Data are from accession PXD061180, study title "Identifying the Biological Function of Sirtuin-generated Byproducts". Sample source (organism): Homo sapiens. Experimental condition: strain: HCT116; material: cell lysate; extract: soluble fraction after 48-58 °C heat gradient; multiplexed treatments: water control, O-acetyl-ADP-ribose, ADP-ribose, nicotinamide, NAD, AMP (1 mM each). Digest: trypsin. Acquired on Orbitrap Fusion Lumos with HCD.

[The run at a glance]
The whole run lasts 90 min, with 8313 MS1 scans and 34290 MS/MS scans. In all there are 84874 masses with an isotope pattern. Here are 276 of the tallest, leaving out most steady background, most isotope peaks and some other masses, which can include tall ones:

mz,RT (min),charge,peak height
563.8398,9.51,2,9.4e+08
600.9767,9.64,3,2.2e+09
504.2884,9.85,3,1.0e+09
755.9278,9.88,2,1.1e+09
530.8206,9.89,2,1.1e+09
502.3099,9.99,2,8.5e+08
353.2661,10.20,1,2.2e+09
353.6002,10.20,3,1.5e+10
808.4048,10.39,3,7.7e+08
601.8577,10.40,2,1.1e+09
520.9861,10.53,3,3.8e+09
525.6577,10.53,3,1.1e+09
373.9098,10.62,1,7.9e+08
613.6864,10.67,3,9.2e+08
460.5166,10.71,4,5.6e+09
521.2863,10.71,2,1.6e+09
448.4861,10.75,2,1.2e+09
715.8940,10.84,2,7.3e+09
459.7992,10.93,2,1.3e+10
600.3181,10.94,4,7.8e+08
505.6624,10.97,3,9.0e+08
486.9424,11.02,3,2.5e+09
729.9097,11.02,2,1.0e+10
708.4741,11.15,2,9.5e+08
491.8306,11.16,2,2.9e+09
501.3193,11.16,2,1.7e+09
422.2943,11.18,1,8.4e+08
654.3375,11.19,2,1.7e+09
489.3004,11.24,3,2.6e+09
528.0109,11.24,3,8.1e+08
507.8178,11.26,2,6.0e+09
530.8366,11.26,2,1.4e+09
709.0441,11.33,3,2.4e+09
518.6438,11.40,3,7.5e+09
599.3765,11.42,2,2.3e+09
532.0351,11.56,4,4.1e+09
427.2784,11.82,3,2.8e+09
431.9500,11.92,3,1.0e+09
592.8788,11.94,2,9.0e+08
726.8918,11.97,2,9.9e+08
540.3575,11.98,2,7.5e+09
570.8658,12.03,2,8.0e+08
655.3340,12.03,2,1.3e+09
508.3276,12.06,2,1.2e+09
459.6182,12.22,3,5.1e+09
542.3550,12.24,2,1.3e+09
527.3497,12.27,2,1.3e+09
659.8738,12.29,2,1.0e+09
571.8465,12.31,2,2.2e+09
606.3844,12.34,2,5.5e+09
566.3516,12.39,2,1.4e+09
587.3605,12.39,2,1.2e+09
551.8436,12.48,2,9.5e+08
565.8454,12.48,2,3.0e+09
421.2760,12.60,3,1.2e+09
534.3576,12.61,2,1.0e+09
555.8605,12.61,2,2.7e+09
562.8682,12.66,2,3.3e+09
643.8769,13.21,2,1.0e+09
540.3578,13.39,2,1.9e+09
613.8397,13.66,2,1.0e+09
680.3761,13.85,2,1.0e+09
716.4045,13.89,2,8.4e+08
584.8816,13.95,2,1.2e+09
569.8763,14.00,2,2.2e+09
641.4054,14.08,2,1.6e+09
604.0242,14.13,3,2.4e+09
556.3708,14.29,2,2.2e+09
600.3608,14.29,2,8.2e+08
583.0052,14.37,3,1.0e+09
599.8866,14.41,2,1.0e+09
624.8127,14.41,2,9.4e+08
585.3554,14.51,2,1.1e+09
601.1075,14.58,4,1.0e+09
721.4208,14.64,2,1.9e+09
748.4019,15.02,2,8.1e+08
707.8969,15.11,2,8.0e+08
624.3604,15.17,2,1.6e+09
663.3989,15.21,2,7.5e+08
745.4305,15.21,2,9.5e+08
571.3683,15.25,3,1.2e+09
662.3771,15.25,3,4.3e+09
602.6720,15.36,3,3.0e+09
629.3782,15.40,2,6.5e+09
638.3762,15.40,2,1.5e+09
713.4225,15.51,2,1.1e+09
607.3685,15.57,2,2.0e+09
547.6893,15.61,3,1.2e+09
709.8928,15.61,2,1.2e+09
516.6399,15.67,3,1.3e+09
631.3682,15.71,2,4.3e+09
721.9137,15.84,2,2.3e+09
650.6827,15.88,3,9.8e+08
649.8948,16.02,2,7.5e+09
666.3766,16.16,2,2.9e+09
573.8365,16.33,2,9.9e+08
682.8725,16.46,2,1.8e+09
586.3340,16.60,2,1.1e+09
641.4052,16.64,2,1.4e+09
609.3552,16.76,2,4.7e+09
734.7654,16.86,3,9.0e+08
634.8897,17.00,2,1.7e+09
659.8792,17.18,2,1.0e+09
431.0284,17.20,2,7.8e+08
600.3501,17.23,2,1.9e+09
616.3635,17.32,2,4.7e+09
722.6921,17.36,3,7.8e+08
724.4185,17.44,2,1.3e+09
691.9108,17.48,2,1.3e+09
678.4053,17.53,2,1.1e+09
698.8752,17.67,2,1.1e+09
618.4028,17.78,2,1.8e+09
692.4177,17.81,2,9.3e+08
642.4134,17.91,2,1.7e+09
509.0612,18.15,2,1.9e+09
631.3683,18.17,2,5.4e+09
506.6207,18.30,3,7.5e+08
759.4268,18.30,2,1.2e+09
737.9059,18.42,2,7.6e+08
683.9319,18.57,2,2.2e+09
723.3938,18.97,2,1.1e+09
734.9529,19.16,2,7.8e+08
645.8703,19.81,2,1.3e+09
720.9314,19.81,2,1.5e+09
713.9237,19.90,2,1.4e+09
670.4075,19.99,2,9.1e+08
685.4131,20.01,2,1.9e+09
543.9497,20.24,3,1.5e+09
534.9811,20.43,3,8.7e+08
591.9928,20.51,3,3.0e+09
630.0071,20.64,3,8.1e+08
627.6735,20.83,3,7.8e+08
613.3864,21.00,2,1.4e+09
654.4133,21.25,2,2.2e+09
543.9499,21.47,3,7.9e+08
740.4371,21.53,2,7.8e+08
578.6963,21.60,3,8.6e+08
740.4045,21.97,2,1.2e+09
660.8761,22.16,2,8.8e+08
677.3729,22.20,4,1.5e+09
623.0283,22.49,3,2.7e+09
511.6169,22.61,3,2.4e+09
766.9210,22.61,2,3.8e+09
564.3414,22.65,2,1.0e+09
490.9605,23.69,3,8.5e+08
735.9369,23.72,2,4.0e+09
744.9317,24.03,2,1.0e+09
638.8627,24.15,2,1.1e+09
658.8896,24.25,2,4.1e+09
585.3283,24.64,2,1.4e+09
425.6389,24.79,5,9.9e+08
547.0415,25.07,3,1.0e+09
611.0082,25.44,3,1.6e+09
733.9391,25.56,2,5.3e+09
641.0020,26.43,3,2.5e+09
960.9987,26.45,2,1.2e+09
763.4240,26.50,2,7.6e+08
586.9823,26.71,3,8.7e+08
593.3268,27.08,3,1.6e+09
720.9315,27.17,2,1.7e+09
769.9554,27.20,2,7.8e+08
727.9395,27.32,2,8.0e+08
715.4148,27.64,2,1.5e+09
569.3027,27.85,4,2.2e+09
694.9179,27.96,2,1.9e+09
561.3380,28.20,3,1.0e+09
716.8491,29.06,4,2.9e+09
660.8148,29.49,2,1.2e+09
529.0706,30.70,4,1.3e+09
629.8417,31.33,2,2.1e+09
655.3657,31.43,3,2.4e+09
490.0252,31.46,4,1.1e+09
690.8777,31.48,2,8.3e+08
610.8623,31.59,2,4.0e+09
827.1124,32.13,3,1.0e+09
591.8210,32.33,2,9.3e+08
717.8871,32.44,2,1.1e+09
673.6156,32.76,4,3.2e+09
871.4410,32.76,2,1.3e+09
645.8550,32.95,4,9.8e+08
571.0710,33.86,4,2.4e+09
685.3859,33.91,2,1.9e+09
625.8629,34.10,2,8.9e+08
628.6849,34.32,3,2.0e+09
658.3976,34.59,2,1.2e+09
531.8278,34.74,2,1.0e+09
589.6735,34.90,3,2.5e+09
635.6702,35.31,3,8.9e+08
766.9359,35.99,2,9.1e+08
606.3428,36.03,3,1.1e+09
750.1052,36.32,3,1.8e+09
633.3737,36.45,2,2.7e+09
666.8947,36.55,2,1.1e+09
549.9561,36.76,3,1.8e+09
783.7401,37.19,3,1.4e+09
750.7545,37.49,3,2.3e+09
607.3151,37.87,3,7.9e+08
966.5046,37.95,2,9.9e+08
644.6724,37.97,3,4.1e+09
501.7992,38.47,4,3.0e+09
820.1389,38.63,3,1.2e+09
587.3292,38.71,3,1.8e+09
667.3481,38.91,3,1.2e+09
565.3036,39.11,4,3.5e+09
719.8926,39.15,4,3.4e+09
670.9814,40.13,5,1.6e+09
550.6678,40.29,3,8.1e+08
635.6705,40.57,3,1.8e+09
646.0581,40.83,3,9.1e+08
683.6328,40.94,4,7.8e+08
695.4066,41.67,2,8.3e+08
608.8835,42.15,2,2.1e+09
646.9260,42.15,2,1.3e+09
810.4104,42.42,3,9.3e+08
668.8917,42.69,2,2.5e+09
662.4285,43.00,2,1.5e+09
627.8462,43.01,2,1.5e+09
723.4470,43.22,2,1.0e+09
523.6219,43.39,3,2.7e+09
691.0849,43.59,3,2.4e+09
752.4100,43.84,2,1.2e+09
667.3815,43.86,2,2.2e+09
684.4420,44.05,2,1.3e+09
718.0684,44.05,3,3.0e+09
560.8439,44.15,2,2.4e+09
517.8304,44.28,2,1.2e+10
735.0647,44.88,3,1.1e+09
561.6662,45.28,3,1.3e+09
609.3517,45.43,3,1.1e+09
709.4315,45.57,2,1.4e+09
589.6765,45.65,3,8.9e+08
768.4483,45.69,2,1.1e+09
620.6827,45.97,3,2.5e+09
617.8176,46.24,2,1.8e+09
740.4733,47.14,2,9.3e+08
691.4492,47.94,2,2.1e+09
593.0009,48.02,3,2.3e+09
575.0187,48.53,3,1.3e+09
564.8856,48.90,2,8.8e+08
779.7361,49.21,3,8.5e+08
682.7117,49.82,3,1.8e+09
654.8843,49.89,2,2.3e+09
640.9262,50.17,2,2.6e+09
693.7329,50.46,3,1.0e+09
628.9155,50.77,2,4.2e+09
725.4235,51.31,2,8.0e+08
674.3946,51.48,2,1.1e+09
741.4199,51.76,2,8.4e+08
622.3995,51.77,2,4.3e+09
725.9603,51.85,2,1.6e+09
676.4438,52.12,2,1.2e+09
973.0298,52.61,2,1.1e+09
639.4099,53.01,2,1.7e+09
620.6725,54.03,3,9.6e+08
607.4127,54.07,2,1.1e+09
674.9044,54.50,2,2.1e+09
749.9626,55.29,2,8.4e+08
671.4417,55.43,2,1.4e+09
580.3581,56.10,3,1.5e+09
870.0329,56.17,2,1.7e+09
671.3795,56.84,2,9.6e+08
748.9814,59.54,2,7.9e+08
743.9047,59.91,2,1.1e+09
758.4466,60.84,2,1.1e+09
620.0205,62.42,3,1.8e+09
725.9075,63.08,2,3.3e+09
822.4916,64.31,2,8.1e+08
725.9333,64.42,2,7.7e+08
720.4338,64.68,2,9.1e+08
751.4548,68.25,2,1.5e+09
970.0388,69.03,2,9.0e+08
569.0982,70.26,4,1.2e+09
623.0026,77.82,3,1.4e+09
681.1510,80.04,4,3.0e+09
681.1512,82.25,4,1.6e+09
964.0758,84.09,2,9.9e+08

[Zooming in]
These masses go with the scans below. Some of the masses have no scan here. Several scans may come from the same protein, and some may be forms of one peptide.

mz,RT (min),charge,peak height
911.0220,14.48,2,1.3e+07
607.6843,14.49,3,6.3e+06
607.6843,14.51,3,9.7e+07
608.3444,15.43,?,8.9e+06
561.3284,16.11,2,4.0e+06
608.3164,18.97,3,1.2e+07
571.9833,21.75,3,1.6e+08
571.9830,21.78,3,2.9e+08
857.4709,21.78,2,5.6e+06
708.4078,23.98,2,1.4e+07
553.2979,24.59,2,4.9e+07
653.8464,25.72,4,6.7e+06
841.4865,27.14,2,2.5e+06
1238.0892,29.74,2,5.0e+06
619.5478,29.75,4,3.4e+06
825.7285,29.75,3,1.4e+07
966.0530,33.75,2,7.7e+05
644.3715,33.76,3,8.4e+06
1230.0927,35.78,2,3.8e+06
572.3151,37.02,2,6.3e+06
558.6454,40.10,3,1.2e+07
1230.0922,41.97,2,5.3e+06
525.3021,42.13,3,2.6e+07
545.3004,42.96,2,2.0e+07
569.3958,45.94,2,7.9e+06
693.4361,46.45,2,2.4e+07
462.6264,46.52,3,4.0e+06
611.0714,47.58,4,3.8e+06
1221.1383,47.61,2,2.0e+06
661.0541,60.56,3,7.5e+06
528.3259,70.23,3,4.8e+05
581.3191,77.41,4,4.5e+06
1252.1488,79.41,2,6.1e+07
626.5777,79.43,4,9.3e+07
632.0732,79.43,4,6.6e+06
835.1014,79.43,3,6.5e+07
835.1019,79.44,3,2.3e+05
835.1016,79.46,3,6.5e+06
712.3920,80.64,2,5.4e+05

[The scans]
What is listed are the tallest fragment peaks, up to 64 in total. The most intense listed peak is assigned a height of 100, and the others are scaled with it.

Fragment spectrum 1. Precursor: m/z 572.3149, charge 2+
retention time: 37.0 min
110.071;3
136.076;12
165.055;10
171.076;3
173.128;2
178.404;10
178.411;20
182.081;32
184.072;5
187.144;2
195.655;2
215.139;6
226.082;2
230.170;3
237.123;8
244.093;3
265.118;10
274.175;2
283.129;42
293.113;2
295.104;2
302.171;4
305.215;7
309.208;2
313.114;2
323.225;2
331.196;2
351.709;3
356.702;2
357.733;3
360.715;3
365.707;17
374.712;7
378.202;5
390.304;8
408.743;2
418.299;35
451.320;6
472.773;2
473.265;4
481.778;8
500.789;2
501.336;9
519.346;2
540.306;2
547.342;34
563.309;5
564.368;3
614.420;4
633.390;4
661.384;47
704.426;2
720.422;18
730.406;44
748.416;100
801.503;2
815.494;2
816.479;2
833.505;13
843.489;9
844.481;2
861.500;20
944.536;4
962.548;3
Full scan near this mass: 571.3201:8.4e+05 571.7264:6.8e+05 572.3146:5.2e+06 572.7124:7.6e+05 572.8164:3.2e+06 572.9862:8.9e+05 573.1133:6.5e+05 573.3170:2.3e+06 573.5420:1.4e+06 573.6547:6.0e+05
Call: [+304.2071]-IENSLTY
Confidence: 0.99
Also possible: -
Fragment matches: 182.081: y1, 283.129: y2, 418.299: b1, 547.342: b2, 661.384: b3, 748.416: b4, 861.500: b5, 962.548: b6, 265.118: y2-H2O, 378.202: y3-H2O, 730.406: b4-H2O, 843.489: b5-H2O, 844.481: b5-NH3, 944.536: b6-H2O, 390.304: a1, 519.346: a2, 633.390: a3, 720.422: a4, 833.505: a5, 563.309: p-H2O^2+, 187.144: internal-LT-CO, 215.139: internal-LT, 226.082: internal-EN-H2O, 244.093: internal-EN, 302.171: internal-SLT, 136.076: immonium Y, 305.215: intact tag

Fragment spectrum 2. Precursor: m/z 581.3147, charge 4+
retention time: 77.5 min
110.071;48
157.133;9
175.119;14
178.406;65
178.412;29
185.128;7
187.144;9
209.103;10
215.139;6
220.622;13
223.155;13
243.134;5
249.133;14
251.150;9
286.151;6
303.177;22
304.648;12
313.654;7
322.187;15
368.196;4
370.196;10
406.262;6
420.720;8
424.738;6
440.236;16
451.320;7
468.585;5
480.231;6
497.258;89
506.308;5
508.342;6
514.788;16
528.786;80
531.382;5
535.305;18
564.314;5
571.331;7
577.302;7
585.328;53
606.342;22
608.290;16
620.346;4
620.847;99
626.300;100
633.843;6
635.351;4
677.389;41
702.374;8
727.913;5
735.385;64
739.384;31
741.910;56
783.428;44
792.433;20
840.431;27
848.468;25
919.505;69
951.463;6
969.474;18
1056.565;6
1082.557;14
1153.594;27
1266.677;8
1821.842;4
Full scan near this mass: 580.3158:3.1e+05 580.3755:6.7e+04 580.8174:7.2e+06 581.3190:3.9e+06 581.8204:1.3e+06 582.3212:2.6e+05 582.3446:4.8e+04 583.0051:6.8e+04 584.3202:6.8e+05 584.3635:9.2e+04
Call: [+304.2071]-TEAEIAHIALETLEGHQR
Confidence: 0.99
Also possible: -
Fragment matches: 175.119: y1, 303.177: y2, 440.236: y3, 220.622: y3^2+, 497.258: y4, 249.133: y4^2+, 626.300: y5, 313.654: y5^2+, 739.384: y6, 370.196: y6^2+, 840.431: y7, 420.720: y7^2+, 969.474: y8, 1082.557: y9, 1153.594: y10, 577.302: y10^2+, 1266.677: y11, 633.843: y11^2+, 702.374: y12^2+, 468.585: y12^3+, 406.262: b1, 535.305: b2, 606.342: b3, 735.385: b4, 848.468: b5, 919.505: b6, 1056.565: b7, 528.786: b7^2+, 585.328: b8^2+, 620.847: b9^2+, 677.389: b10^2+, 741.910: b11^2+, 792.433: b12^2+, 286.151: y2-NH3, 480.231: y4-NH3, 608.290: y5-H2O, 304.648: y5-H2O^2+, 951.463: y8-H2O, 783.428: b12-H2O^2+, 157.133: internal-IA-CO, 185.128: internal-IA, 187.144: internal-TL-CO, 209.103: internal-AH, 215.139: internal-TL, 223.155: internal-HI-CO, 243.134: internal-EI, 251.150: internal-HI, 322.187: internal-IAH, 110.071: immonium H

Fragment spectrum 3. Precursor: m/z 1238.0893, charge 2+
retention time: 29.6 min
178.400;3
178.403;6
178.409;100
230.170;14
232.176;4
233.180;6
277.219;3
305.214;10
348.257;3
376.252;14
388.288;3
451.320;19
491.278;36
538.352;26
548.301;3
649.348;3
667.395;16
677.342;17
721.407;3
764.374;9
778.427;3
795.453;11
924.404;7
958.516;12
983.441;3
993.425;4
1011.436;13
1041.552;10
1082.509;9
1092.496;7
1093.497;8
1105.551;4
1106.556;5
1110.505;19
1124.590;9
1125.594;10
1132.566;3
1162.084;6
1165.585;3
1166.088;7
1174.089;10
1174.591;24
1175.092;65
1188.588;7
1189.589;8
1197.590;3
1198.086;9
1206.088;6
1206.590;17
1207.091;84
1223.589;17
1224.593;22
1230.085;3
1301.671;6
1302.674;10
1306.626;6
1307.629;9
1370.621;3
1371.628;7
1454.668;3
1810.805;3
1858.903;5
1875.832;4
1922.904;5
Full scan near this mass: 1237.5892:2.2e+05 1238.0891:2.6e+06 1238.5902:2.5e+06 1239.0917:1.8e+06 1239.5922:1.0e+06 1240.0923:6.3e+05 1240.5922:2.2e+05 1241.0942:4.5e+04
Call: [+304.2071]-ADGESC[+57.0215]SVLM[+15.9949]M[+15.9949]YQESK[+304.2071]
Confidence: 0.99
Also possible: -
Fragment matches: 451.320: y1, 538.352: y2, 667.395: y3, 795.453: y4, 958.516: y5, 1105.551: y6, 376.252: b1, 491.278: b2, 548.301: b3, 677.342: b4, 764.374: b5, 924.404: b6, 1011.436: b7, 1110.505: b8, 1223.589: b9, 1370.621: b10, 778.427: y4-NH3, 1041.552: y6-CH4SO, 1188.588: y7-CH4SO, 1301.671: y8-CH4SO, 993.425: b7-H2O, 1092.496: b8-H2O, 1306.626: b10-CH4SO, 348.257: a1, 649.348: a4, 983.441: a7, 1082.509: a8, 1206.088: p-CH4SO^2+, 305.214: intact tag, 1093.497: b8-H2O isotope, 1106.556: y6 isotope, 1189.589: y7-CH4SO isotope, 1206.590: p-CH4SO^2+ isotope, 1224.593: b9 isotope, 1302.674: y8-CH4SO isotope, 1307.629: b10-CH4SO isotope

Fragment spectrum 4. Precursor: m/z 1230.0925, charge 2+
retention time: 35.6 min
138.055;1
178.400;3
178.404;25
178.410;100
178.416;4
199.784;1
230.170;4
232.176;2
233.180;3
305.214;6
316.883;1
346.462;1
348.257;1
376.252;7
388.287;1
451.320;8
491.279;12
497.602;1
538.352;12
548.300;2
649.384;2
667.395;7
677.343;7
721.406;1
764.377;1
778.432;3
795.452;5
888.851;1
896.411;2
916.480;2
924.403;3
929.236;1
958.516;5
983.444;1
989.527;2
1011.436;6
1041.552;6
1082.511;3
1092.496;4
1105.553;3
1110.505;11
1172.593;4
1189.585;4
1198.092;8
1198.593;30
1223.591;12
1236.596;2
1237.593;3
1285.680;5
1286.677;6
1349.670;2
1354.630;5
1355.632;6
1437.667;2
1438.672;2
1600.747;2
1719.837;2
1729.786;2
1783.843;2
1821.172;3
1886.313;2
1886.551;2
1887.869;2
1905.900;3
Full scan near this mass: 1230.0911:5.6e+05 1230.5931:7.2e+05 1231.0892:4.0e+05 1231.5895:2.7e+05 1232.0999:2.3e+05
Relative to scan 3, this peptide measures about 15.99 Da lighter. Shared peaks include scan 3's b8, b9, y1, y2, y3, y4, y5 and y6. Moved by the same mass: that scan's b10 to 1354.630.
Call: [+304.2071]-ADGESC[+57.0215]SVLMM[+15.9949]YQESK[+304.2071]
Confidence: 0.99
Also possible: -
Fragment matches: 451.320: y1, 538.352: y2, 667.395: y3, 795.452: y4, 958.516: y5, 1105.553: y6, 1236.596: y7, 1349.670: y8, 376.252: b1, 491.279: b2, 548.300: b3, 677.343: b4, 764.377: b5, 924.403: b6, 1011.436: b7, 1110.505: b8, 1223.591: b9, 1354.630: b10, 649.384: y3-H2O, 778.432: y4-NH3, 1041.552: y6-CH4SO, 1172.593: y7-CH4SO, 1285.680: y8-CH4SO, 1092.496: b8-H2O, 1437.667: b11-CH4SO, 348.257: a1, 896.411: a6, 983.444: a7, 1082.511: a8, 1198.092: p-CH4SO^2+, 305.214: intact tag, 1286.677: y8-CH4SO isotope, 1355.632: b10 isotope, 1438.672: b11-CH4SO isotope

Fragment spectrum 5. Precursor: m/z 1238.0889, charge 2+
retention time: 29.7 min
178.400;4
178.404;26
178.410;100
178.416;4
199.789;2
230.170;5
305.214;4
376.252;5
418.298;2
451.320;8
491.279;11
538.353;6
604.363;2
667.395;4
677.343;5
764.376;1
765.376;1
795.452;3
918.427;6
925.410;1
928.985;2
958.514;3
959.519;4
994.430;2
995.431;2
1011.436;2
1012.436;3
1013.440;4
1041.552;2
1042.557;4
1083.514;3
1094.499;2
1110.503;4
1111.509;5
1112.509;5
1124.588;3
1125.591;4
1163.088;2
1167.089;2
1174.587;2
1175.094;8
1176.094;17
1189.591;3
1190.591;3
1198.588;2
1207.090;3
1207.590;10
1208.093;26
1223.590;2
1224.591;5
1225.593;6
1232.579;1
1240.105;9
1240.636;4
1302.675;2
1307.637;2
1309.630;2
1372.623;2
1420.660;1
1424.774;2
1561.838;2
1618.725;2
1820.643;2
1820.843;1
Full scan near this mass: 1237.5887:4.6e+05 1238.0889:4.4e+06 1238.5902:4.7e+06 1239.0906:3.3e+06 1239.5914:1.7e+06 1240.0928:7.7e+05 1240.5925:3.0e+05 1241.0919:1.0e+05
The same precursor as scan 3 and at about the same time. The peaks in common include scan 3's b7, b8, b9, y1, y2, y3, y4 and y5.
Call: [+304.2071]-ADGESC[+57.0215]SVLM[+15.9949]M[+15.9949]YQESK[+304.2071]
Confidence: 0.90
Also possible: -
Fragment matches: 451.320: y1, 538.353: y2, 667.395: y3, 795.452: y4, 958.514: y5, 376.252: b1, 491.279: b2, 677.343: b4, 764.376: b5, 1011.436: b7, 1110.503: b8, 1223.590: b9, 1041.552: y6-CH4SO, 305.214: intact tag, 1111.509: b8 isotope, 1112.509: b8 2nd isotope

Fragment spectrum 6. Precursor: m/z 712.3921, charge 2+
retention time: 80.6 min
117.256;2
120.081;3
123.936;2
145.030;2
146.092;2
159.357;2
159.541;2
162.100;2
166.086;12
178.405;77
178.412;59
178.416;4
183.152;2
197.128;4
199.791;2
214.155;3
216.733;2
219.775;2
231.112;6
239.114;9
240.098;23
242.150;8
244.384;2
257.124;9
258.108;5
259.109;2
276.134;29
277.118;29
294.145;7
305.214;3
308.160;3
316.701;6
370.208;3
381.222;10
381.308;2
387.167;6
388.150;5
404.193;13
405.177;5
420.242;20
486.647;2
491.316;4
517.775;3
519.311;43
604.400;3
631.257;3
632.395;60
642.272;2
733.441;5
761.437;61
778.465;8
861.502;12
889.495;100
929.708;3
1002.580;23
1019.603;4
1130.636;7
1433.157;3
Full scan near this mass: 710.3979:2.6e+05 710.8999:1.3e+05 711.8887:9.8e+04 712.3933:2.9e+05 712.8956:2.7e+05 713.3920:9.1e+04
Call: [+304.2071]-DVLEQIQQF
Confidence: 0.99
Also possible: -
Fragment matches: 166.086: y1, 294.145: y2, 420.242: b1, 519.311: b2, 632.395: b3, 761.437: b4, 889.495: b5, 1002.580: b6, 1130.636: b7, 276.134: y2-H2O, 277.118: y2-NH3, 404.193: y3-H2O, 405.177: y3-NH3, 491.316: a2, 604.400: a3, 733.441: a4, 861.502: a5, 214.155: internal-QI-CO, 240.098: internal-EQ-H2O, 242.150: internal-QI, 257.124: internal-QQ, 258.108: internal-EQ, 370.208: internal-QIQ, 120.081: immonium F, 305.214: intact tag

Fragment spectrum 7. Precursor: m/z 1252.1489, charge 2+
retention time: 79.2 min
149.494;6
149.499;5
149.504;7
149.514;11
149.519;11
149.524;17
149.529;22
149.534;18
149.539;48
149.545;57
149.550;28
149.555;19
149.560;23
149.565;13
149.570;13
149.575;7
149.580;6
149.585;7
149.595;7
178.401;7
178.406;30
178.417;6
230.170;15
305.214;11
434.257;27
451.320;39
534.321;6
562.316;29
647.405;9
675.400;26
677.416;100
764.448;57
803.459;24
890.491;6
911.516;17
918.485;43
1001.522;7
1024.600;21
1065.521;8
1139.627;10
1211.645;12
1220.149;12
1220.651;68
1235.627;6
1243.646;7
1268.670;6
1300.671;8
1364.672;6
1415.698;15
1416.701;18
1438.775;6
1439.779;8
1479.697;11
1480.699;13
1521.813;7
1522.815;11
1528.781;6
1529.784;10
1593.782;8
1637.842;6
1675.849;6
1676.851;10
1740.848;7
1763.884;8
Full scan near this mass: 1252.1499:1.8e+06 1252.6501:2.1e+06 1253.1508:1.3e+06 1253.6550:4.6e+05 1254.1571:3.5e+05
Call: [+304.2071]-EQLQDM[+15.9949]GLEDLFSPEK[+304.2071]
Confidence: 0.99
Also possible: -
Fragment matches: 451.320: y1, 677.416: y3, 764.448: y4, 911.516: y5, 1024.600: y6, 1139.627: y7, 1268.670: y8, 1438.775: y10, 434.257: b1, 562.316: b2, 675.400: b3, 803.459: b4, 918.485: b5, 1065.521: b6, 1235.627: b8, 1364.672: b9, 1479.697: b10, 1521.813: y11-CH4SO, 1001.522: b6-CH4SO, 1300.671: b9-CH4SO, 1415.698: b10-CH4SO, 1528.781: b11-CH4SO, 1675.849: b12-CH4SO, 534.321: a2, 647.405: a3, 890.491: a5, 1220.149: p-CH4SO^2+, 1243.646: p-NH3^2+, 305.214: intact tag, 1416.701: b10-CH4SO isotope, 1439.779: y10 isotope, 1480.699: b10 isotope, 1522.815: y11-CH4SO isotope, 1529.784: b11-CH4SO isotope, 1676.851: b12-CH4SO isotope

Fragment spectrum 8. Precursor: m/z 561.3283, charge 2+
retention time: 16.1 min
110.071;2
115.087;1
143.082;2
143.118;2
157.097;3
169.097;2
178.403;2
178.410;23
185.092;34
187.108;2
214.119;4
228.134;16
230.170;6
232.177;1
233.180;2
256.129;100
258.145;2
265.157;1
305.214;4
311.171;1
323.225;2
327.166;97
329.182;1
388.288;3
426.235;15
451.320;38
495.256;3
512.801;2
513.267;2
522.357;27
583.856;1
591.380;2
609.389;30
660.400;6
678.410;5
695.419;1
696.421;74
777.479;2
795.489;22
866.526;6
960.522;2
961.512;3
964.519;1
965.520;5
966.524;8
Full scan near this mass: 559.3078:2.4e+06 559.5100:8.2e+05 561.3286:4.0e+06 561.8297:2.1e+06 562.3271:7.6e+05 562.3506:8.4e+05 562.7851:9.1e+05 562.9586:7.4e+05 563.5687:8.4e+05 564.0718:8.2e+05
Call: [+42.0106]-AAAAVSSAK[+304.2071]
Confidence: 0.99
Also possible: -
Fragment matches: 451.320: y1, 522.357: y2, 609.389: y3, 696.421: y4, 795.489: y5, 866.526: y6, 185.092: b2, 256.129: b3, 327.166: b4, 426.235: b5, 513.267: b6, 591.380: y3-H2O, 678.410: y4-H2O, 777.479: y5-H2O, 495.256: b6-H2O, 157.097: a2, 228.134: a3, 115.087: internal-AA-CO, 143.082: internal-AA, 169.097: internal-VS-H2O, 187.108: internal-VS, 214.119: internal-AAA, 258.145: internal-AVS, 329.182: internal-AAVS, 305.214: intact tag

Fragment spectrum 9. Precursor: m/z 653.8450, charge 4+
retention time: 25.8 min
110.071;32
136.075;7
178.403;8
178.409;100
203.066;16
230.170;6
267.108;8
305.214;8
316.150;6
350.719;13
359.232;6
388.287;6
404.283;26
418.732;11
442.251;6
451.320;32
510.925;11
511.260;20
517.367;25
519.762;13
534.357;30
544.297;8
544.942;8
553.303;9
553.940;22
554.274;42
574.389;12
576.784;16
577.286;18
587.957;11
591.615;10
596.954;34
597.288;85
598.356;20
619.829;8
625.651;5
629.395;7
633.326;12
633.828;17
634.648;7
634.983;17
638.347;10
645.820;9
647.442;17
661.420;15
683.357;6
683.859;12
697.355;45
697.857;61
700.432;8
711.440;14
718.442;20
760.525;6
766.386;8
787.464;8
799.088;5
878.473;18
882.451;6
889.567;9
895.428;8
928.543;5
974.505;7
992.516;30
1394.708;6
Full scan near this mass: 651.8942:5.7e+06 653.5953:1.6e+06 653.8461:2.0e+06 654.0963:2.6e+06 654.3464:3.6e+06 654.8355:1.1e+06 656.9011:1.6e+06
Call: [+304.2071]-RPYDSDNLQHEELLM[+15.9949]K[+304.2071]
Confidence: 0.99
Also possible: -
Fragment matches: 451.320: y1, 598.356: y2, 711.440: y3, 418.732: b4^2+, 519.762: b6^2+, 576.784: b7^2+, 633.326: b8^2+, 697.355: b9^2+, 510.925: b10^3+, 553.940: b11^3+, 596.954: b12^3+, 634.648: b13^3+, 534.357: y2-CH4SO, 647.442: y3-CH4SO, 760.525: y4-CH4SO, 889.567: y5-CH4SO, 110.071: immonium H, 136.075: immonium Y, 305.214: intact tag, 554.274: b11^3+ isotope, 577.286: b7^2+ isotope, 633.828: b8^2+ isotope, 634.983: b13^3+ isotope, 697.857: b9^2+ isotope

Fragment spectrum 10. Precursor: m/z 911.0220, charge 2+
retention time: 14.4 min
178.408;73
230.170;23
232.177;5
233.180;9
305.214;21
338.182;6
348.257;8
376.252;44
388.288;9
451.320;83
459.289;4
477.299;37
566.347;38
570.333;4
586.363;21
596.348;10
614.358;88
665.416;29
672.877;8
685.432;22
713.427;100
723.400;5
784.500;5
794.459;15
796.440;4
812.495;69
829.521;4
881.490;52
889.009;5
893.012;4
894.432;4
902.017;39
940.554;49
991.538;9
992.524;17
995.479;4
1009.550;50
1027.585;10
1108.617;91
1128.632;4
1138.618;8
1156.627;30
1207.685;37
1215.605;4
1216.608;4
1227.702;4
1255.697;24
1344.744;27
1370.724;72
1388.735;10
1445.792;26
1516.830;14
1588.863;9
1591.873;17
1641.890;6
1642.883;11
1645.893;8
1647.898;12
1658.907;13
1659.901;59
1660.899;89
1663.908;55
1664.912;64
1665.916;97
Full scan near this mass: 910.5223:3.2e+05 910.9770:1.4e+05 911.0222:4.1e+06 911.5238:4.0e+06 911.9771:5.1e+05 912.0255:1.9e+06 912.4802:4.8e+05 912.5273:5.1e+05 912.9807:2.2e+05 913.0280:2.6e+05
Call: [+304.2071]-ATHVVQSEVDK[+304.2071]
Confidence: 0.99
Also possible: -
Fragment matches: 451.320: y1, 566.347: y2, 665.416: y3, 794.459: y4, 881.490: y5, 1009.550: y6, 1108.617: y7, 1207.685: y8, 1344.744: y9, 672.877: y9^2+, 1445.792: y10, 723.400: y10^2+, 376.252: b1, 477.299: b2, 614.358: b3, 713.427: b4, 812.495: b5, 940.554: b6, 1027.585: b7, 1156.627: b8, 1255.697: b9, 1370.724: b10, 991.538: y6-H2O, 992.524: y6-NH3, 459.289: b2-H2O, 596.348: b3-H2O, 1138.618: b8-H2O, 348.257: a1, 586.363: a3, 685.432: a4, 784.500: a5, 1128.632: a8, 1227.702: a9, 902.017: p-H2O^2+, 338.182: internal-THV, 305.214: intact tag

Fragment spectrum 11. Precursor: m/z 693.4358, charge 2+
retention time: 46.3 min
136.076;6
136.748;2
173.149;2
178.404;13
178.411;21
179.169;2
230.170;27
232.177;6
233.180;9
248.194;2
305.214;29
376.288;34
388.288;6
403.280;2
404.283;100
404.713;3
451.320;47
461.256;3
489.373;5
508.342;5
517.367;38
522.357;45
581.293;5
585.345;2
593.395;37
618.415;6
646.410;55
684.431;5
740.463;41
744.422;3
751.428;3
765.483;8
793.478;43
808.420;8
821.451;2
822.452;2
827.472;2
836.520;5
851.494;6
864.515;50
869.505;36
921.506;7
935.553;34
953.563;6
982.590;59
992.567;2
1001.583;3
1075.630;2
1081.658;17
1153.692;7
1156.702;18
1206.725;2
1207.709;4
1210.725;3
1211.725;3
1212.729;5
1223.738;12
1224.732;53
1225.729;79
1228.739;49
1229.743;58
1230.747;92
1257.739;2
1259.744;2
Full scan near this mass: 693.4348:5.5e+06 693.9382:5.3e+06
Call: [+304.2071]-VIEFAAK[+304.2071]
Confidence: 0.99
Also possible: -
Fragment matches: 451.320: y1, 522.357: y2, 593.395: y3, 740.463: y4, 869.505: y5, 982.590: y6, 404.283: b1, 517.367: b2, 646.410: b3, 793.478: b4, 864.515: b5, 935.553: b6, 851.494: y5-H2O, 376.288: a1, 489.373: a2, 618.415: a3, 765.483: a4, 836.520: a5, 684.431: p-H2O^2+, 305.214: intact tag

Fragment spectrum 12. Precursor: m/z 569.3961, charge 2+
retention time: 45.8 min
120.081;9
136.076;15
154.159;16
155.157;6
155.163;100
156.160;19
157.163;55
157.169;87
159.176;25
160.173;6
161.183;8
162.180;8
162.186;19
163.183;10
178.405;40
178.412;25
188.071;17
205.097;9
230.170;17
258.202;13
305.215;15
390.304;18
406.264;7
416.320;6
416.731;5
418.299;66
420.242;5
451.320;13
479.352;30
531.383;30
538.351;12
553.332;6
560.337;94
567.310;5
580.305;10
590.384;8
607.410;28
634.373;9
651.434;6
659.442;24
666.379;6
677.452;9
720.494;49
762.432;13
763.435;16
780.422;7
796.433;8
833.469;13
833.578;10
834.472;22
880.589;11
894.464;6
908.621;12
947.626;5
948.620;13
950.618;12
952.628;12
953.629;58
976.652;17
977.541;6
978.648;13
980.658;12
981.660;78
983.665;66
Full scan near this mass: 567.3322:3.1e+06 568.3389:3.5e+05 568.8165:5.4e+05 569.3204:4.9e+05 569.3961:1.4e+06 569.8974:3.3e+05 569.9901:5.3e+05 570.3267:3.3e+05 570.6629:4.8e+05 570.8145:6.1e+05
Call: unassigned

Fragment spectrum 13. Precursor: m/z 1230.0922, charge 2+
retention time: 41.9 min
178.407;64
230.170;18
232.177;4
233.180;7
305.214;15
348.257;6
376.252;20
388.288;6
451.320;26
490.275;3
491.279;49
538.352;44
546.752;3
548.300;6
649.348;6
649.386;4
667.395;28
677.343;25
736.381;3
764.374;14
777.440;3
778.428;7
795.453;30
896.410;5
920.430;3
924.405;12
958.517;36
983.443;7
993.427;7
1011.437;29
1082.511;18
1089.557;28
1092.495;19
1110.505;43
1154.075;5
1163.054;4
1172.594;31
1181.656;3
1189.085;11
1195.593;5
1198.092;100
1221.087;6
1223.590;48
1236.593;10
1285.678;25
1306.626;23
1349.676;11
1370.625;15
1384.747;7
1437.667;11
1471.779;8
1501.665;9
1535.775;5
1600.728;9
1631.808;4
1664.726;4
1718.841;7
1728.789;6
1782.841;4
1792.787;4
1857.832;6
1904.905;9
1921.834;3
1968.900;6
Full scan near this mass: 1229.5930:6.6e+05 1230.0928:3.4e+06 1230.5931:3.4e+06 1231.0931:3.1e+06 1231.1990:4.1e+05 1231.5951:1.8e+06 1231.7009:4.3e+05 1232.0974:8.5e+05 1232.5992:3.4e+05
Same precursor as scan 4, but 6 min later. A modification may sit on another residue here, which would move the fragments between the two sites. Recurring here: scan 4's b9, y1, y2, y3, y4, y5, y7 and y8.
Call: [+304.2071]-ADGESC[+57.0215]SVLM[+15.9949]MYQESK[+304.2071]
Confidence: 0.99
Also possible: -
Fragment matches: 451.320: y1, 538.352: y2, 667.395: y3, 795.453: y4, 958.517: y5, 1089.557: y6, 1236.593: y7, 1349.676: y8, 1535.775: y10, 1782.841: y12, 1968.900: y14, 376.252: b1, 491.279: b2, 548.300: b3, 677.343: b4, 764.374: b5, 924.405: b6, 1011.437: b7, 1110.505: b8, 1223.590: b9, 1370.625: b10, 1501.665: b11, 1664.726: b12, 1792.787: b13, 1921.834: b14, 649.386: y3-H2O, 777.440: y4-H2O, 778.428: y4-NH3, 1172.594: y7-CH4SO, 1285.678: y8-CH4SO, 1384.747: y9-CH4SO, 1471.779: y10-CH4SO, 1631.808: y11-CH4SO, 1718.841: y12-CH4SO, 1904.905: y14-CH4SO, 993.427: b7-H2O, 1092.495: b8-H2O, 1306.626: b10-CH4SO, 1437.667: b11-CH4SO, 1600.728: b12-CH4SO, 1728.789: b13-CH4SO, 1857.832: b14-CH4SO, 348.257: a1, 649.348: a4, 736.381: a5, 896.410: a6, 983.443: a7, 1082.511: a8, 1195.593: a9, 1198.092: p-CH4SO^2+, 1221.087: p-H2O^2+, 305.214: intact tag

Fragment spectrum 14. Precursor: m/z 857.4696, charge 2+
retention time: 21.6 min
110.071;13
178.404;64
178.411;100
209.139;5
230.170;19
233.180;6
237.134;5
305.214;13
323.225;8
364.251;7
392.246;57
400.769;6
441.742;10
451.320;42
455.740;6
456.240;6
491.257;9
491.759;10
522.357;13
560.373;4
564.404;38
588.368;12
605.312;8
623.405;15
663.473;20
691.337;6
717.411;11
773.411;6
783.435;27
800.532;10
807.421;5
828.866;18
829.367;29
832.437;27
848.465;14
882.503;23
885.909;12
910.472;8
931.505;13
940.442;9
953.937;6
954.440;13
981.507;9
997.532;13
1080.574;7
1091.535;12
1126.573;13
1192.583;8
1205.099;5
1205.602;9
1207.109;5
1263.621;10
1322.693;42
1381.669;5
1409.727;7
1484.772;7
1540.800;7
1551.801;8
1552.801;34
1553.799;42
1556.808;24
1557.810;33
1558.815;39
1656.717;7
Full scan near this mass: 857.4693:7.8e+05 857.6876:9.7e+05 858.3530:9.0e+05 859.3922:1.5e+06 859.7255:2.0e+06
Call: [+304.2071]-SPVEDVC[+57.0215]TAK[+304.2071]
Confidence: 0.99
Also possible: -
Fragment matches: 451.320: y1, 522.357: y2, 623.405: y3, 783.435: y4, 882.503: y5, 997.532: y6, 1126.573: y7, 1322.693: y9, 392.246: b1, 588.368: b3, 717.411: b4, 832.437: b5, 931.505: b6, 1091.535: b7, 1192.583: b8, 1263.621: b9, 364.251: a1, 560.373: a3, 848.465: p-H2O^2+, 305.214: intact tag

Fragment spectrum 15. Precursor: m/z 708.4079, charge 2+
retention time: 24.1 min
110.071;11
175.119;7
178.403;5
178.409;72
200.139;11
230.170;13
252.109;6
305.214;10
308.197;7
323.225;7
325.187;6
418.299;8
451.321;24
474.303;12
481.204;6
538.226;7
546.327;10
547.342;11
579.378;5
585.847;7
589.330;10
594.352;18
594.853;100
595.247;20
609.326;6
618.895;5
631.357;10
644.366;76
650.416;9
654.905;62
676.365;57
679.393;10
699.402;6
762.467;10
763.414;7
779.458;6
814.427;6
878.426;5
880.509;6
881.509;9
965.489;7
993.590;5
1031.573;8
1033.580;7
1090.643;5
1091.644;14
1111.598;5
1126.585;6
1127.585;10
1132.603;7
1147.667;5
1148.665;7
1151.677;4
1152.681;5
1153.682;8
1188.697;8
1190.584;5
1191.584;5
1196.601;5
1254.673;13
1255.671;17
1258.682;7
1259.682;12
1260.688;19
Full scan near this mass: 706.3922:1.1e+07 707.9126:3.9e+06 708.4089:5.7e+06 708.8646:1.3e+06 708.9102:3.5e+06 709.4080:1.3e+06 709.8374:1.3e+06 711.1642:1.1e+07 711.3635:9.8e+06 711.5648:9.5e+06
Call: [+304.2071]-EISEAMK[+304.2071]
Confidence: 0.45
Also possible: none of these (prob. 0.55)
Fragment matches: 451.321: y1, 547.342: b2, 763.414: b4, 965.489: b6, 699.402: p-H2O^2+, 305.214: intact tag

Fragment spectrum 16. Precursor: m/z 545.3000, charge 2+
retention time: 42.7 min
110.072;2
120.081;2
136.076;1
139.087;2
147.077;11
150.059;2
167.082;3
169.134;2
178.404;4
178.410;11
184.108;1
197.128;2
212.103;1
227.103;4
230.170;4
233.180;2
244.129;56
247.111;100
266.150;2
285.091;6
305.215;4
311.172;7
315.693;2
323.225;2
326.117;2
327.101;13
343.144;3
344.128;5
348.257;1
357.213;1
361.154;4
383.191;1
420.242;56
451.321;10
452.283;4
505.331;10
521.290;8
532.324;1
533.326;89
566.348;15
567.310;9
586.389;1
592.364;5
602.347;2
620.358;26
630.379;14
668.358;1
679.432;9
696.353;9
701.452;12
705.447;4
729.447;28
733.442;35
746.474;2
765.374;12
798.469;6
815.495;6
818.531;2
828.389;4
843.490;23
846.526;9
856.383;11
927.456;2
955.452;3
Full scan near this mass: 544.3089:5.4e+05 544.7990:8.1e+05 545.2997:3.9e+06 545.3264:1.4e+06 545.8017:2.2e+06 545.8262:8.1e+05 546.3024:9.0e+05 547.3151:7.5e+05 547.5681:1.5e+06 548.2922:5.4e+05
Call: [+304.2071]-DIPVNPM
Confidence: 0.99
Also possible: -
Fragment matches: 150.059: y1, 247.111: y2, 361.154: y3, 420.242: b1, 533.326: b2, 630.379: b3, 729.447: b4, 843.490: b5, 343.144: y3-H2O, 344.128: y3-NH3, 505.331: a2, 701.452: a4, 815.495: a5, 169.134: internal-PV-CO, 184.108: internal-NP-CO, 197.128: internal-PV, 212.103: internal-NP, 311.172: internal-PVN, 305.215: intact tag

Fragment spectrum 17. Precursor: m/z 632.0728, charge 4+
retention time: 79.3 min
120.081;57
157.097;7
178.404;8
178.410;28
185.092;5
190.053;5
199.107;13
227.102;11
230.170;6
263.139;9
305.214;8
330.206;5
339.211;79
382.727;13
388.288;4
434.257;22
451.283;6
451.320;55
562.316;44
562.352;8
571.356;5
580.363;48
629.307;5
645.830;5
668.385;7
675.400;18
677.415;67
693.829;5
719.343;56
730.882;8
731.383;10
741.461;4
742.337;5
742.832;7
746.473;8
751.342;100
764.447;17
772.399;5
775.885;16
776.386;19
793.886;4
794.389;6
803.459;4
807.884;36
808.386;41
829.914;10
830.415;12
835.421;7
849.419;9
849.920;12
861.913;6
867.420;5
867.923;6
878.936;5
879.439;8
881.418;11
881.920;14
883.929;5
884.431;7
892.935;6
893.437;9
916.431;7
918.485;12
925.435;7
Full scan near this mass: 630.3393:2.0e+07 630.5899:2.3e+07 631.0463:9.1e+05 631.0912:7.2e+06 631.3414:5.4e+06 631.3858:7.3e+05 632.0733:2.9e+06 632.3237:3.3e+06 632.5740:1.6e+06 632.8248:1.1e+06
Against scan 7, this peptide measures about 21.98 Da heavier. Shared peaks include scan 7's b1, b2, b3, b4, b5, y1, y3 and y4.
Call: [+304.2071]-EQLQDM[+15.9949]GLEDLFSPEK[+304.2071], carrying a sodium ion in place of a proton (+21.982 Da) at an undetermined site
Confidence: 0.90
Also possible: -
Fragment matches: 451.320: y1, 580.363: y2, 677.415: y3, 339.211: y3^2+, 764.447: y4, 382.727: y4^2+, 645.830: y8^2+, 730.882: y10^2+, 861.913: y12^2+, 434.257: b1, 562.316: b2, 675.400: b3, 803.459: b4, 918.485: b5, 562.352: y2-H2O, 330.206: y3-H2O^2+, 829.914: y12-CH4SO^2+, 157.097: internal-SP-CO, 185.092: internal-SP, 199.107: internal-PE-CO, 227.102: internal-PE, 120.081: immonium F, 305.214: intact tag, 731.383: y10^2+ isotope, 830.415: y12-CH4SO^2+ isotope

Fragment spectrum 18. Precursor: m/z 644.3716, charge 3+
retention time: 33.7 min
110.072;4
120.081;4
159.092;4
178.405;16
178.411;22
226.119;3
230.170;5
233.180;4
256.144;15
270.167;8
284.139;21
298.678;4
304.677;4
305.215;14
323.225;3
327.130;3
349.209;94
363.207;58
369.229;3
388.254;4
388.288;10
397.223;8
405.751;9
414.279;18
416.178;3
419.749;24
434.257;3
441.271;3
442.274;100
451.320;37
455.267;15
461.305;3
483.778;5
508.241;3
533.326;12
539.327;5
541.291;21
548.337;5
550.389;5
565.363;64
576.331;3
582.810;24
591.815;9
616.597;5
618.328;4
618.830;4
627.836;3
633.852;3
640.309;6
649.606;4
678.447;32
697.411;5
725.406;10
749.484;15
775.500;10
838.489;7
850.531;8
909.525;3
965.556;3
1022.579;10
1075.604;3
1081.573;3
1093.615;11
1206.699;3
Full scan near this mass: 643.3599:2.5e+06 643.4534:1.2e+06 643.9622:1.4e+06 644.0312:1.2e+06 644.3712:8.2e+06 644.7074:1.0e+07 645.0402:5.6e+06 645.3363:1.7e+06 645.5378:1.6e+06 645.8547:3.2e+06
Call: [+304.2071]-HPWIAGDTALNK[+304.2071]
Confidence: 0.99
Also possible: -
Fragment matches: 451.320: y1, 565.363: y2, 678.447: y3, 749.484: y4, 850.531: y5, 965.556: y6, 1022.579: y7, 1093.615: y8, 1206.699: y9, 442.274: b1, 539.327: b2, 270.167: b2^2+, 725.406: b3, 363.207: b3^2+, 838.489: b4, 419.749: b4^2+, 909.525: b5, 455.267: b5^2+, 483.778: b6^2+, 1081.573: b7, 541.291: b7^2+, 591.815: b8^2+, 548.337: y2-NH3, 1075.604: y8-H2O, 582.810: b8-H2O^2+, 618.328: b9-H2O^2+, 414.279: a1, 697.411: a3, 256.144: internal-PW-CO, 284.139: internal-PW, 397.223: internal-PWI, 640.309: internal-PWIAGD, 110.072: immonium H, 159.092: immonium W, 305.215: intact tag, 618.830: b9-H2O^2+ isotope

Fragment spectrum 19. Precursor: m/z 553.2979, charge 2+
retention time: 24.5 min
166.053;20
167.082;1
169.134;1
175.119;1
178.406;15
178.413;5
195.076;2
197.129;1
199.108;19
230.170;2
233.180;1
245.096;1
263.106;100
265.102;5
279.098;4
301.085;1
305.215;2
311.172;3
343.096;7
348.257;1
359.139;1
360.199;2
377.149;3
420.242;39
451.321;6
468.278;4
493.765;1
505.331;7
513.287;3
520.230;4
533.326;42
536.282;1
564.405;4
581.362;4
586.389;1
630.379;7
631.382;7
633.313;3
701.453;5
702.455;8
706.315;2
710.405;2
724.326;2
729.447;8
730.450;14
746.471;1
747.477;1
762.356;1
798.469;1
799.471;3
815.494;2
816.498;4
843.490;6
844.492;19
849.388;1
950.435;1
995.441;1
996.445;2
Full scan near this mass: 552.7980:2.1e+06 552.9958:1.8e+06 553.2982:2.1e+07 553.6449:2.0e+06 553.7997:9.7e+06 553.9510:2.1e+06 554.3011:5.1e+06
Compared with scan 16, this peptide measures about 16.00 Da heavier. Shared peaks include that scan's b1, b2, b3, b4 and b5. Shifted by that mass: scan 16's y1 to 166.053, y2 to 263.106, y3 to 377.149.
Call: [+304.2071]-DIPVNPM[+15.9949]
Confidence: 0.99
Also possible: -
Fragment matches: 166.053: y1, 263.106: y2, 377.149: y3, 420.242: b1, 533.326: b2, 630.379: b3, 729.447: b4, 843.490: b5, 199.108: y2-CH4SO, 245.096: y2-H2O, 359.139: y3-H2O, 505.331: a2, 701.453: a4, 815.494: a5, 169.134: internal-PV-CO, 197.129: internal-PV, 311.172: internal-PVN, 305.215: intact tag

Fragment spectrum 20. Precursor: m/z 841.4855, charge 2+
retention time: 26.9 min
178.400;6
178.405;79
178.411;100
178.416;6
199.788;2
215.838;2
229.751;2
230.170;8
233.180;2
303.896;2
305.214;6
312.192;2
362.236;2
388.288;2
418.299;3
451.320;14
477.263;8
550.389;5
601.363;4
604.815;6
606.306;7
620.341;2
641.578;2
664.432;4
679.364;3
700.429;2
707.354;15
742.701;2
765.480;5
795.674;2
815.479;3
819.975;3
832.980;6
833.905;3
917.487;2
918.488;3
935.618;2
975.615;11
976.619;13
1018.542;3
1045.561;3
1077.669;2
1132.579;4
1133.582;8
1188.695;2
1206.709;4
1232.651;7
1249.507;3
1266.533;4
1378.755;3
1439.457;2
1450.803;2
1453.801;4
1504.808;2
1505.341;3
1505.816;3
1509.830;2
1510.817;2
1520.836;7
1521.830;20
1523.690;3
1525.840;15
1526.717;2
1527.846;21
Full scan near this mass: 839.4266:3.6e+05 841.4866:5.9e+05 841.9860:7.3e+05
Call: [+304.2071]-GDETPLTNVK[+304.2071]
Confidence: 0.99
Also possible: -
Fragment matches: 451.320: y1, 550.389: y2, 664.432: y3, 765.480: y4, 975.615: y6, 362.236: b1, 477.263: b2, 606.306: b3, 707.354: b4, 917.487: b6, 1018.542: b7, 1132.579: b8, 305.214: intact tag

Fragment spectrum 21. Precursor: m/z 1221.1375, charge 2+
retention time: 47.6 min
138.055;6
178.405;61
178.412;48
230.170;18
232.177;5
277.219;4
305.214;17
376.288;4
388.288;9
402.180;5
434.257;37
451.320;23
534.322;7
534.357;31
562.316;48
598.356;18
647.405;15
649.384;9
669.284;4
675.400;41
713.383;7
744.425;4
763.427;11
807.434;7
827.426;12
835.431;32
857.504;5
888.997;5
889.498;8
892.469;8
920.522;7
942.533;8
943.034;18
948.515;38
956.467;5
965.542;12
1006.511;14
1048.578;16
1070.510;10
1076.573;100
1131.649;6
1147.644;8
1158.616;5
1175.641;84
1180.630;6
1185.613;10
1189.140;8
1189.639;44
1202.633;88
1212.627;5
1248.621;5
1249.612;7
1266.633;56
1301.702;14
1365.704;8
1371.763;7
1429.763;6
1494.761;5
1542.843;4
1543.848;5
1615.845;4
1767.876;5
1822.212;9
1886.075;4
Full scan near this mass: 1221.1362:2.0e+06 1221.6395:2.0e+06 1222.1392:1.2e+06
Call: [+304.2071]-EQIC[+57.0215]LQVPVNENDM[+15.9949]K[+304.2071]
Confidence: 0.99
Also possible: -
Fragment matches: 451.320: y1, 598.356: y2, 713.383: y3, 827.426: y4, 956.467: y5, 1070.510: y6, 1266.633: y8, 1365.704: y9, 434.257: b1, 562.316: b2, 675.400: b3, 835.431: b4, 948.515: b5, 1076.573: b6, 1175.641: b7, 1371.763: b9, 534.357: y2-CH4SO, 649.384: y3-CH4SO, 763.427: y4-CH4SO, 892.469: y5-CH4SO, 1006.511: y6-CH4SO, 1202.633: y8-CH4SO, 1248.621: y8-H2O, 1249.612: y8-NH3, 1301.702: y9-CH4SO, 1429.763: y10-CH4SO, 1542.843: y11-CH4SO, 1158.616: b7-NH3, 534.322: a2, 647.405: a3, 807.434: a4, 920.522: a5, 1048.578: a6, 1147.644: a7, 1189.140: p-CH4SO^2+, 1212.627: p-NH3^2+, 402.180: internal-QIC[+57.0215], 669.284: internal-PVNEND, 305.214: intact tag, 1543.848: y11-CH4SO isotope

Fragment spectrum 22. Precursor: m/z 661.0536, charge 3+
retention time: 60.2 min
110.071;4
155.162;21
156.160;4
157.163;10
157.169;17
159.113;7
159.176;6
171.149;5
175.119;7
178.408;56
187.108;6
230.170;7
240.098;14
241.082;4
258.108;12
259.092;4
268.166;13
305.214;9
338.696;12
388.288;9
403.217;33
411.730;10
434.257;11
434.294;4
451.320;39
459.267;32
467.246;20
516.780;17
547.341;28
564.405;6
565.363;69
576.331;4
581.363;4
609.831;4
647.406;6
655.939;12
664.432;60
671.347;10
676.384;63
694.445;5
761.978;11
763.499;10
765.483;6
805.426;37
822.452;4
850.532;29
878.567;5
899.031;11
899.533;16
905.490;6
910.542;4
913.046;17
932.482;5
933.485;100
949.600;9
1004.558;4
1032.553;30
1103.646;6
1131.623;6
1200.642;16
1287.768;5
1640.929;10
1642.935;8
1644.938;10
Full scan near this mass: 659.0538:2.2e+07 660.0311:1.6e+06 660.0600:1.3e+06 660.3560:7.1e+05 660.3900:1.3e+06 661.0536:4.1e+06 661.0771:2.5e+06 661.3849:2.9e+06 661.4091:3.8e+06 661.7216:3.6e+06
Call: [+304.2071]-ELEEQVVSVVNK[+304.2071]
Confidence: 0.99
Also possible: -
Fragment matches: 451.320: y1, 565.363: y2, 664.432: y3, 763.499: y4, 850.532: y5, 949.600: y6, 434.257: b1, 547.341: b2, 676.384: b3, 805.426: b4, 933.485: b5, 1032.553: b6, 1131.623: b7, 434.294: y1-NH3, 647.406: y3-NH3, 1287.768: y9-H2O, 1200.642: b8-H2O, 905.490: a5, 1004.558: a6, 159.113: internal-VS-CO, 187.108: internal-VS, 240.098: internal-EQ-H2O, 241.082: internal-EE-H2O, 258.108: internal-EQ, 259.092: internal-EE, 305.214: intact tag

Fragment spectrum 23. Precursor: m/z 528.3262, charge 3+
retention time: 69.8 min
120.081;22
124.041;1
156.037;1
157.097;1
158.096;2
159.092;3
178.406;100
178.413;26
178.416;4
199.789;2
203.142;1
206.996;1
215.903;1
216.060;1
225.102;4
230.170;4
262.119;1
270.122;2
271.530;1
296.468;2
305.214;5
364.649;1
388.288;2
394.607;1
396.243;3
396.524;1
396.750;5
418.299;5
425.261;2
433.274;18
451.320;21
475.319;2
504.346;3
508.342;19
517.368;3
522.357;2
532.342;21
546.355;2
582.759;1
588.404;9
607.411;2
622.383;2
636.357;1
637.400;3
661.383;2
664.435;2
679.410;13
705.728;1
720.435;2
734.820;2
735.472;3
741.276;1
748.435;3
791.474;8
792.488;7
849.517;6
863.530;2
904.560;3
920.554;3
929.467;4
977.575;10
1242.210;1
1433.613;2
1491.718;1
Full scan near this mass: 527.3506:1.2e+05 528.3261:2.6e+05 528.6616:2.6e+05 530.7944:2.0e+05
Call: [+304.2071]-QVFLAT[-18.0106]WK[+304.2071]
Confidence: 0.90
Also possible: -
Fragment matches: 451.320: y1, 637.400: y2, 720.435: y3, 791.474: y4, 396.243: y4^2+, 904.560: y5, 433.274: b1, 532.342: b2, 679.410: b3, 792.488: b4, 863.530: b5, 504.346: a2, 120.081: immonium F, 159.092: immonium W, 305.214: intact tag

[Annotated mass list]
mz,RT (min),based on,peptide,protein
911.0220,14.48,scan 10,[+304.2071]-ATHVVQSEVDK[+304.2071],ELMOD2
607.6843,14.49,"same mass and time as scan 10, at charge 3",[+304.2071]-ATHVVQSEVDK[+304.2071],ELMOD2
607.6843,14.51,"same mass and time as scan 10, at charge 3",[+304.2071]-ATHVVQSEVDK[+304.2071],ELMOD2
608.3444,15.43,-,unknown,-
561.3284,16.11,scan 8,[+42.0106]-AAAAVSSAK[+304.2071],MTHFS
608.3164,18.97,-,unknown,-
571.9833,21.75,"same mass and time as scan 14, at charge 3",[+304.2071]-SPVEDVC[+57.0215]TAK[+304.2071],"SERPINC1 of Bos taurus, a contaminant"
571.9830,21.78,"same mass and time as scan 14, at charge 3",[+304.2071]-SPVEDVC[+57.0215]TAK[+304.2071],"SERPINC1 of Bos taurus, a contaminant"
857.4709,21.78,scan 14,[+304.2071]-SPVEDVC[+57.0215]TAK[+304.2071],"SERPINC1 of Bos taurus, a contaminant"
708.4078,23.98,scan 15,[+304.2071]-EISEAMK[+304.2071] (only a guess),-
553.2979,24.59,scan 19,[+304.2071]-DIPVNPM[+15.9949],"SERPINC1 of Bos taurus, a contaminant"
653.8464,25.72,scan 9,[+304.2071]-RPYDSDNLQHEELLM[+15.9949]K[+304.2071],ELMOD2
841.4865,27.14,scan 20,[+304.2071]-GDETPLTNVK[+304.2071],BRD8
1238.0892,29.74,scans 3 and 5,[+304.2071]-ADGESC[+57.0215]SVLM[+15.9949]M[+15.9949]YQESK[+304.2071],"SERPINC1 of Bos taurus, a contaminant"
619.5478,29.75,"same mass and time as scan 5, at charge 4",[+304.2071]-ADGESC[+57.0215]SVLM[+15.9949]M[+15.9949]YQESK[+304.2071],"SERPINC1 of Bos taurus, a contaminant"
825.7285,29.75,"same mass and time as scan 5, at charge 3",[+304.2071]-ADGESC[+57.0215]SVLM[+15.9949]M[+15.9949]YQESK[+304.2071],"SERPINC1 of Bos taurus, a contaminant"
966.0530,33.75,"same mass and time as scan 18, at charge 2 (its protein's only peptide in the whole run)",[+304.2071]-HPWIAGDTALNK[+304.2071],CAMK1D (rests on one peptide)
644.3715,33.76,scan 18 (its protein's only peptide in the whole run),[+304.2071]-HPWIAGDTALNK[+304.2071],CAMK1D (rests on one peptide)
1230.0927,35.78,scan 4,[+304.2071]-ADGESC[+57.0215]SVLMM[+15.9949]YQESK[+304.2071],"SERPINC1 of Bos taurus, a contaminant"
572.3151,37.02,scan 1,[+304.2071]-IENSLTY,ELMOD2
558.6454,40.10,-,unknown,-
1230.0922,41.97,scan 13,[+304.2071]-ADGESC[+57.0215]SVLM[+15.9949]MYQESK[+304.2071],"SERPINC1 of Bos taurus, a contaminant"
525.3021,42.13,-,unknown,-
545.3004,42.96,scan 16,[+304.2071]-DIPVNPM,"SERPINC1 of Bos taurus, a contaminant"
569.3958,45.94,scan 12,unknown,-
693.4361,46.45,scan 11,[+304.2071]-VIEFAAK[+304.2071],NCAPG
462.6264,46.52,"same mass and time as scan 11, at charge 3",[+304.2071]-VIEFAAK[+304.2071],NCAPG
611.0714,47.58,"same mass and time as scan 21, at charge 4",[+304.2071]-EQIC[+57.0215]LQVPVNENDM[+15.9949]K[+304.2071],MTHFS
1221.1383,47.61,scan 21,[+304.2071]-EQIC[+57.0215]LQVPVNENDM[+15.9949]K[+304.2071],MTHFS
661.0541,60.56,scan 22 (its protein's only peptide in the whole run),[+304.2071]-ELEEQVVSVVNK[+304.2071],TRAPPC8 (rests on one peptide)
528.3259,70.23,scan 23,[+304.2071]-QVFLAT[-18.0106]WK[+304.2071],AP2B1
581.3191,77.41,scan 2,[+304.2071]-TEAEIAHIALETLEGHQR,FLOT1
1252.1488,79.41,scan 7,[+304.2071]-EQLQDM[+15.9949]GLEDLFSPEK[+304.2071],"SERPINC1 of Bos taurus, a contaminant"
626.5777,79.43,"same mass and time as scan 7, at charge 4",[+304.2071]-EQLQDM[+15.9949]GLEDLFSPEK[+304.2071],"SERPINC1 of Bos taurus, a contaminant"
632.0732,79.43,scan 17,[+304.2071]-EQLQDM[+15.9949]GLEDLFSPEK[+304.2071] + a sodium ion in place of a proton (+21.982 Da) (site open),"SERPINC1 of Bos taurus, a contaminant"
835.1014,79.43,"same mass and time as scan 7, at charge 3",[+304.2071]-EQLQDM[+15.9949]GLEDLFSPEK[+304.2071],"SERPINC1 of Bos taurus, a contaminant"
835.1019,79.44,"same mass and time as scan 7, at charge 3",[+304.2071]-EQLQDM[+15.9949]GLEDLFSPEK[+304.2071],"SERPINC1 of Bos taurus, a contaminant"
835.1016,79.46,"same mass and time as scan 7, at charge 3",[+304.2071]-EQLQDM[+15.9949]GLEDLFSPEK[+304.2071],"SERPINC1 of Bos taurus, a contaminant"
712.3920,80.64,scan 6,[+304.2071]-DVLEQIQQF,BRD8

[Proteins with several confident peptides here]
- Scans 1, 9 and 10: 3 peptides of ELMO domain-containing protein 2 (ELMOD2, Q8IZ81). These scans cover residues 47-53, 62-72 and 118-133 of its 293 residues.
- Scans 3, 4, 5, 7, 13, 14, 16, 17 and 19: 4 peptides of Antithrombin-III (SERPINC1, P41361, Bos taurus), a common contaminant. These scans cover residues 35-44, 47-53, 275-290 and 366-381 of its 465 residues.
- Scans 6 and 20: 2 peptides of Bromodomain-containing protein 8 (BRD8, Q9H0E9). These scans cover residues 566-575 and 803-811 of its 1235 residues.
- Scans 8 and 21: 2 peptides of 5-formyltetrahydrofolate cyclo-ligase (MTHFS, P49914). These scans cover residues 2-10 and 177-191 of its 203 residues.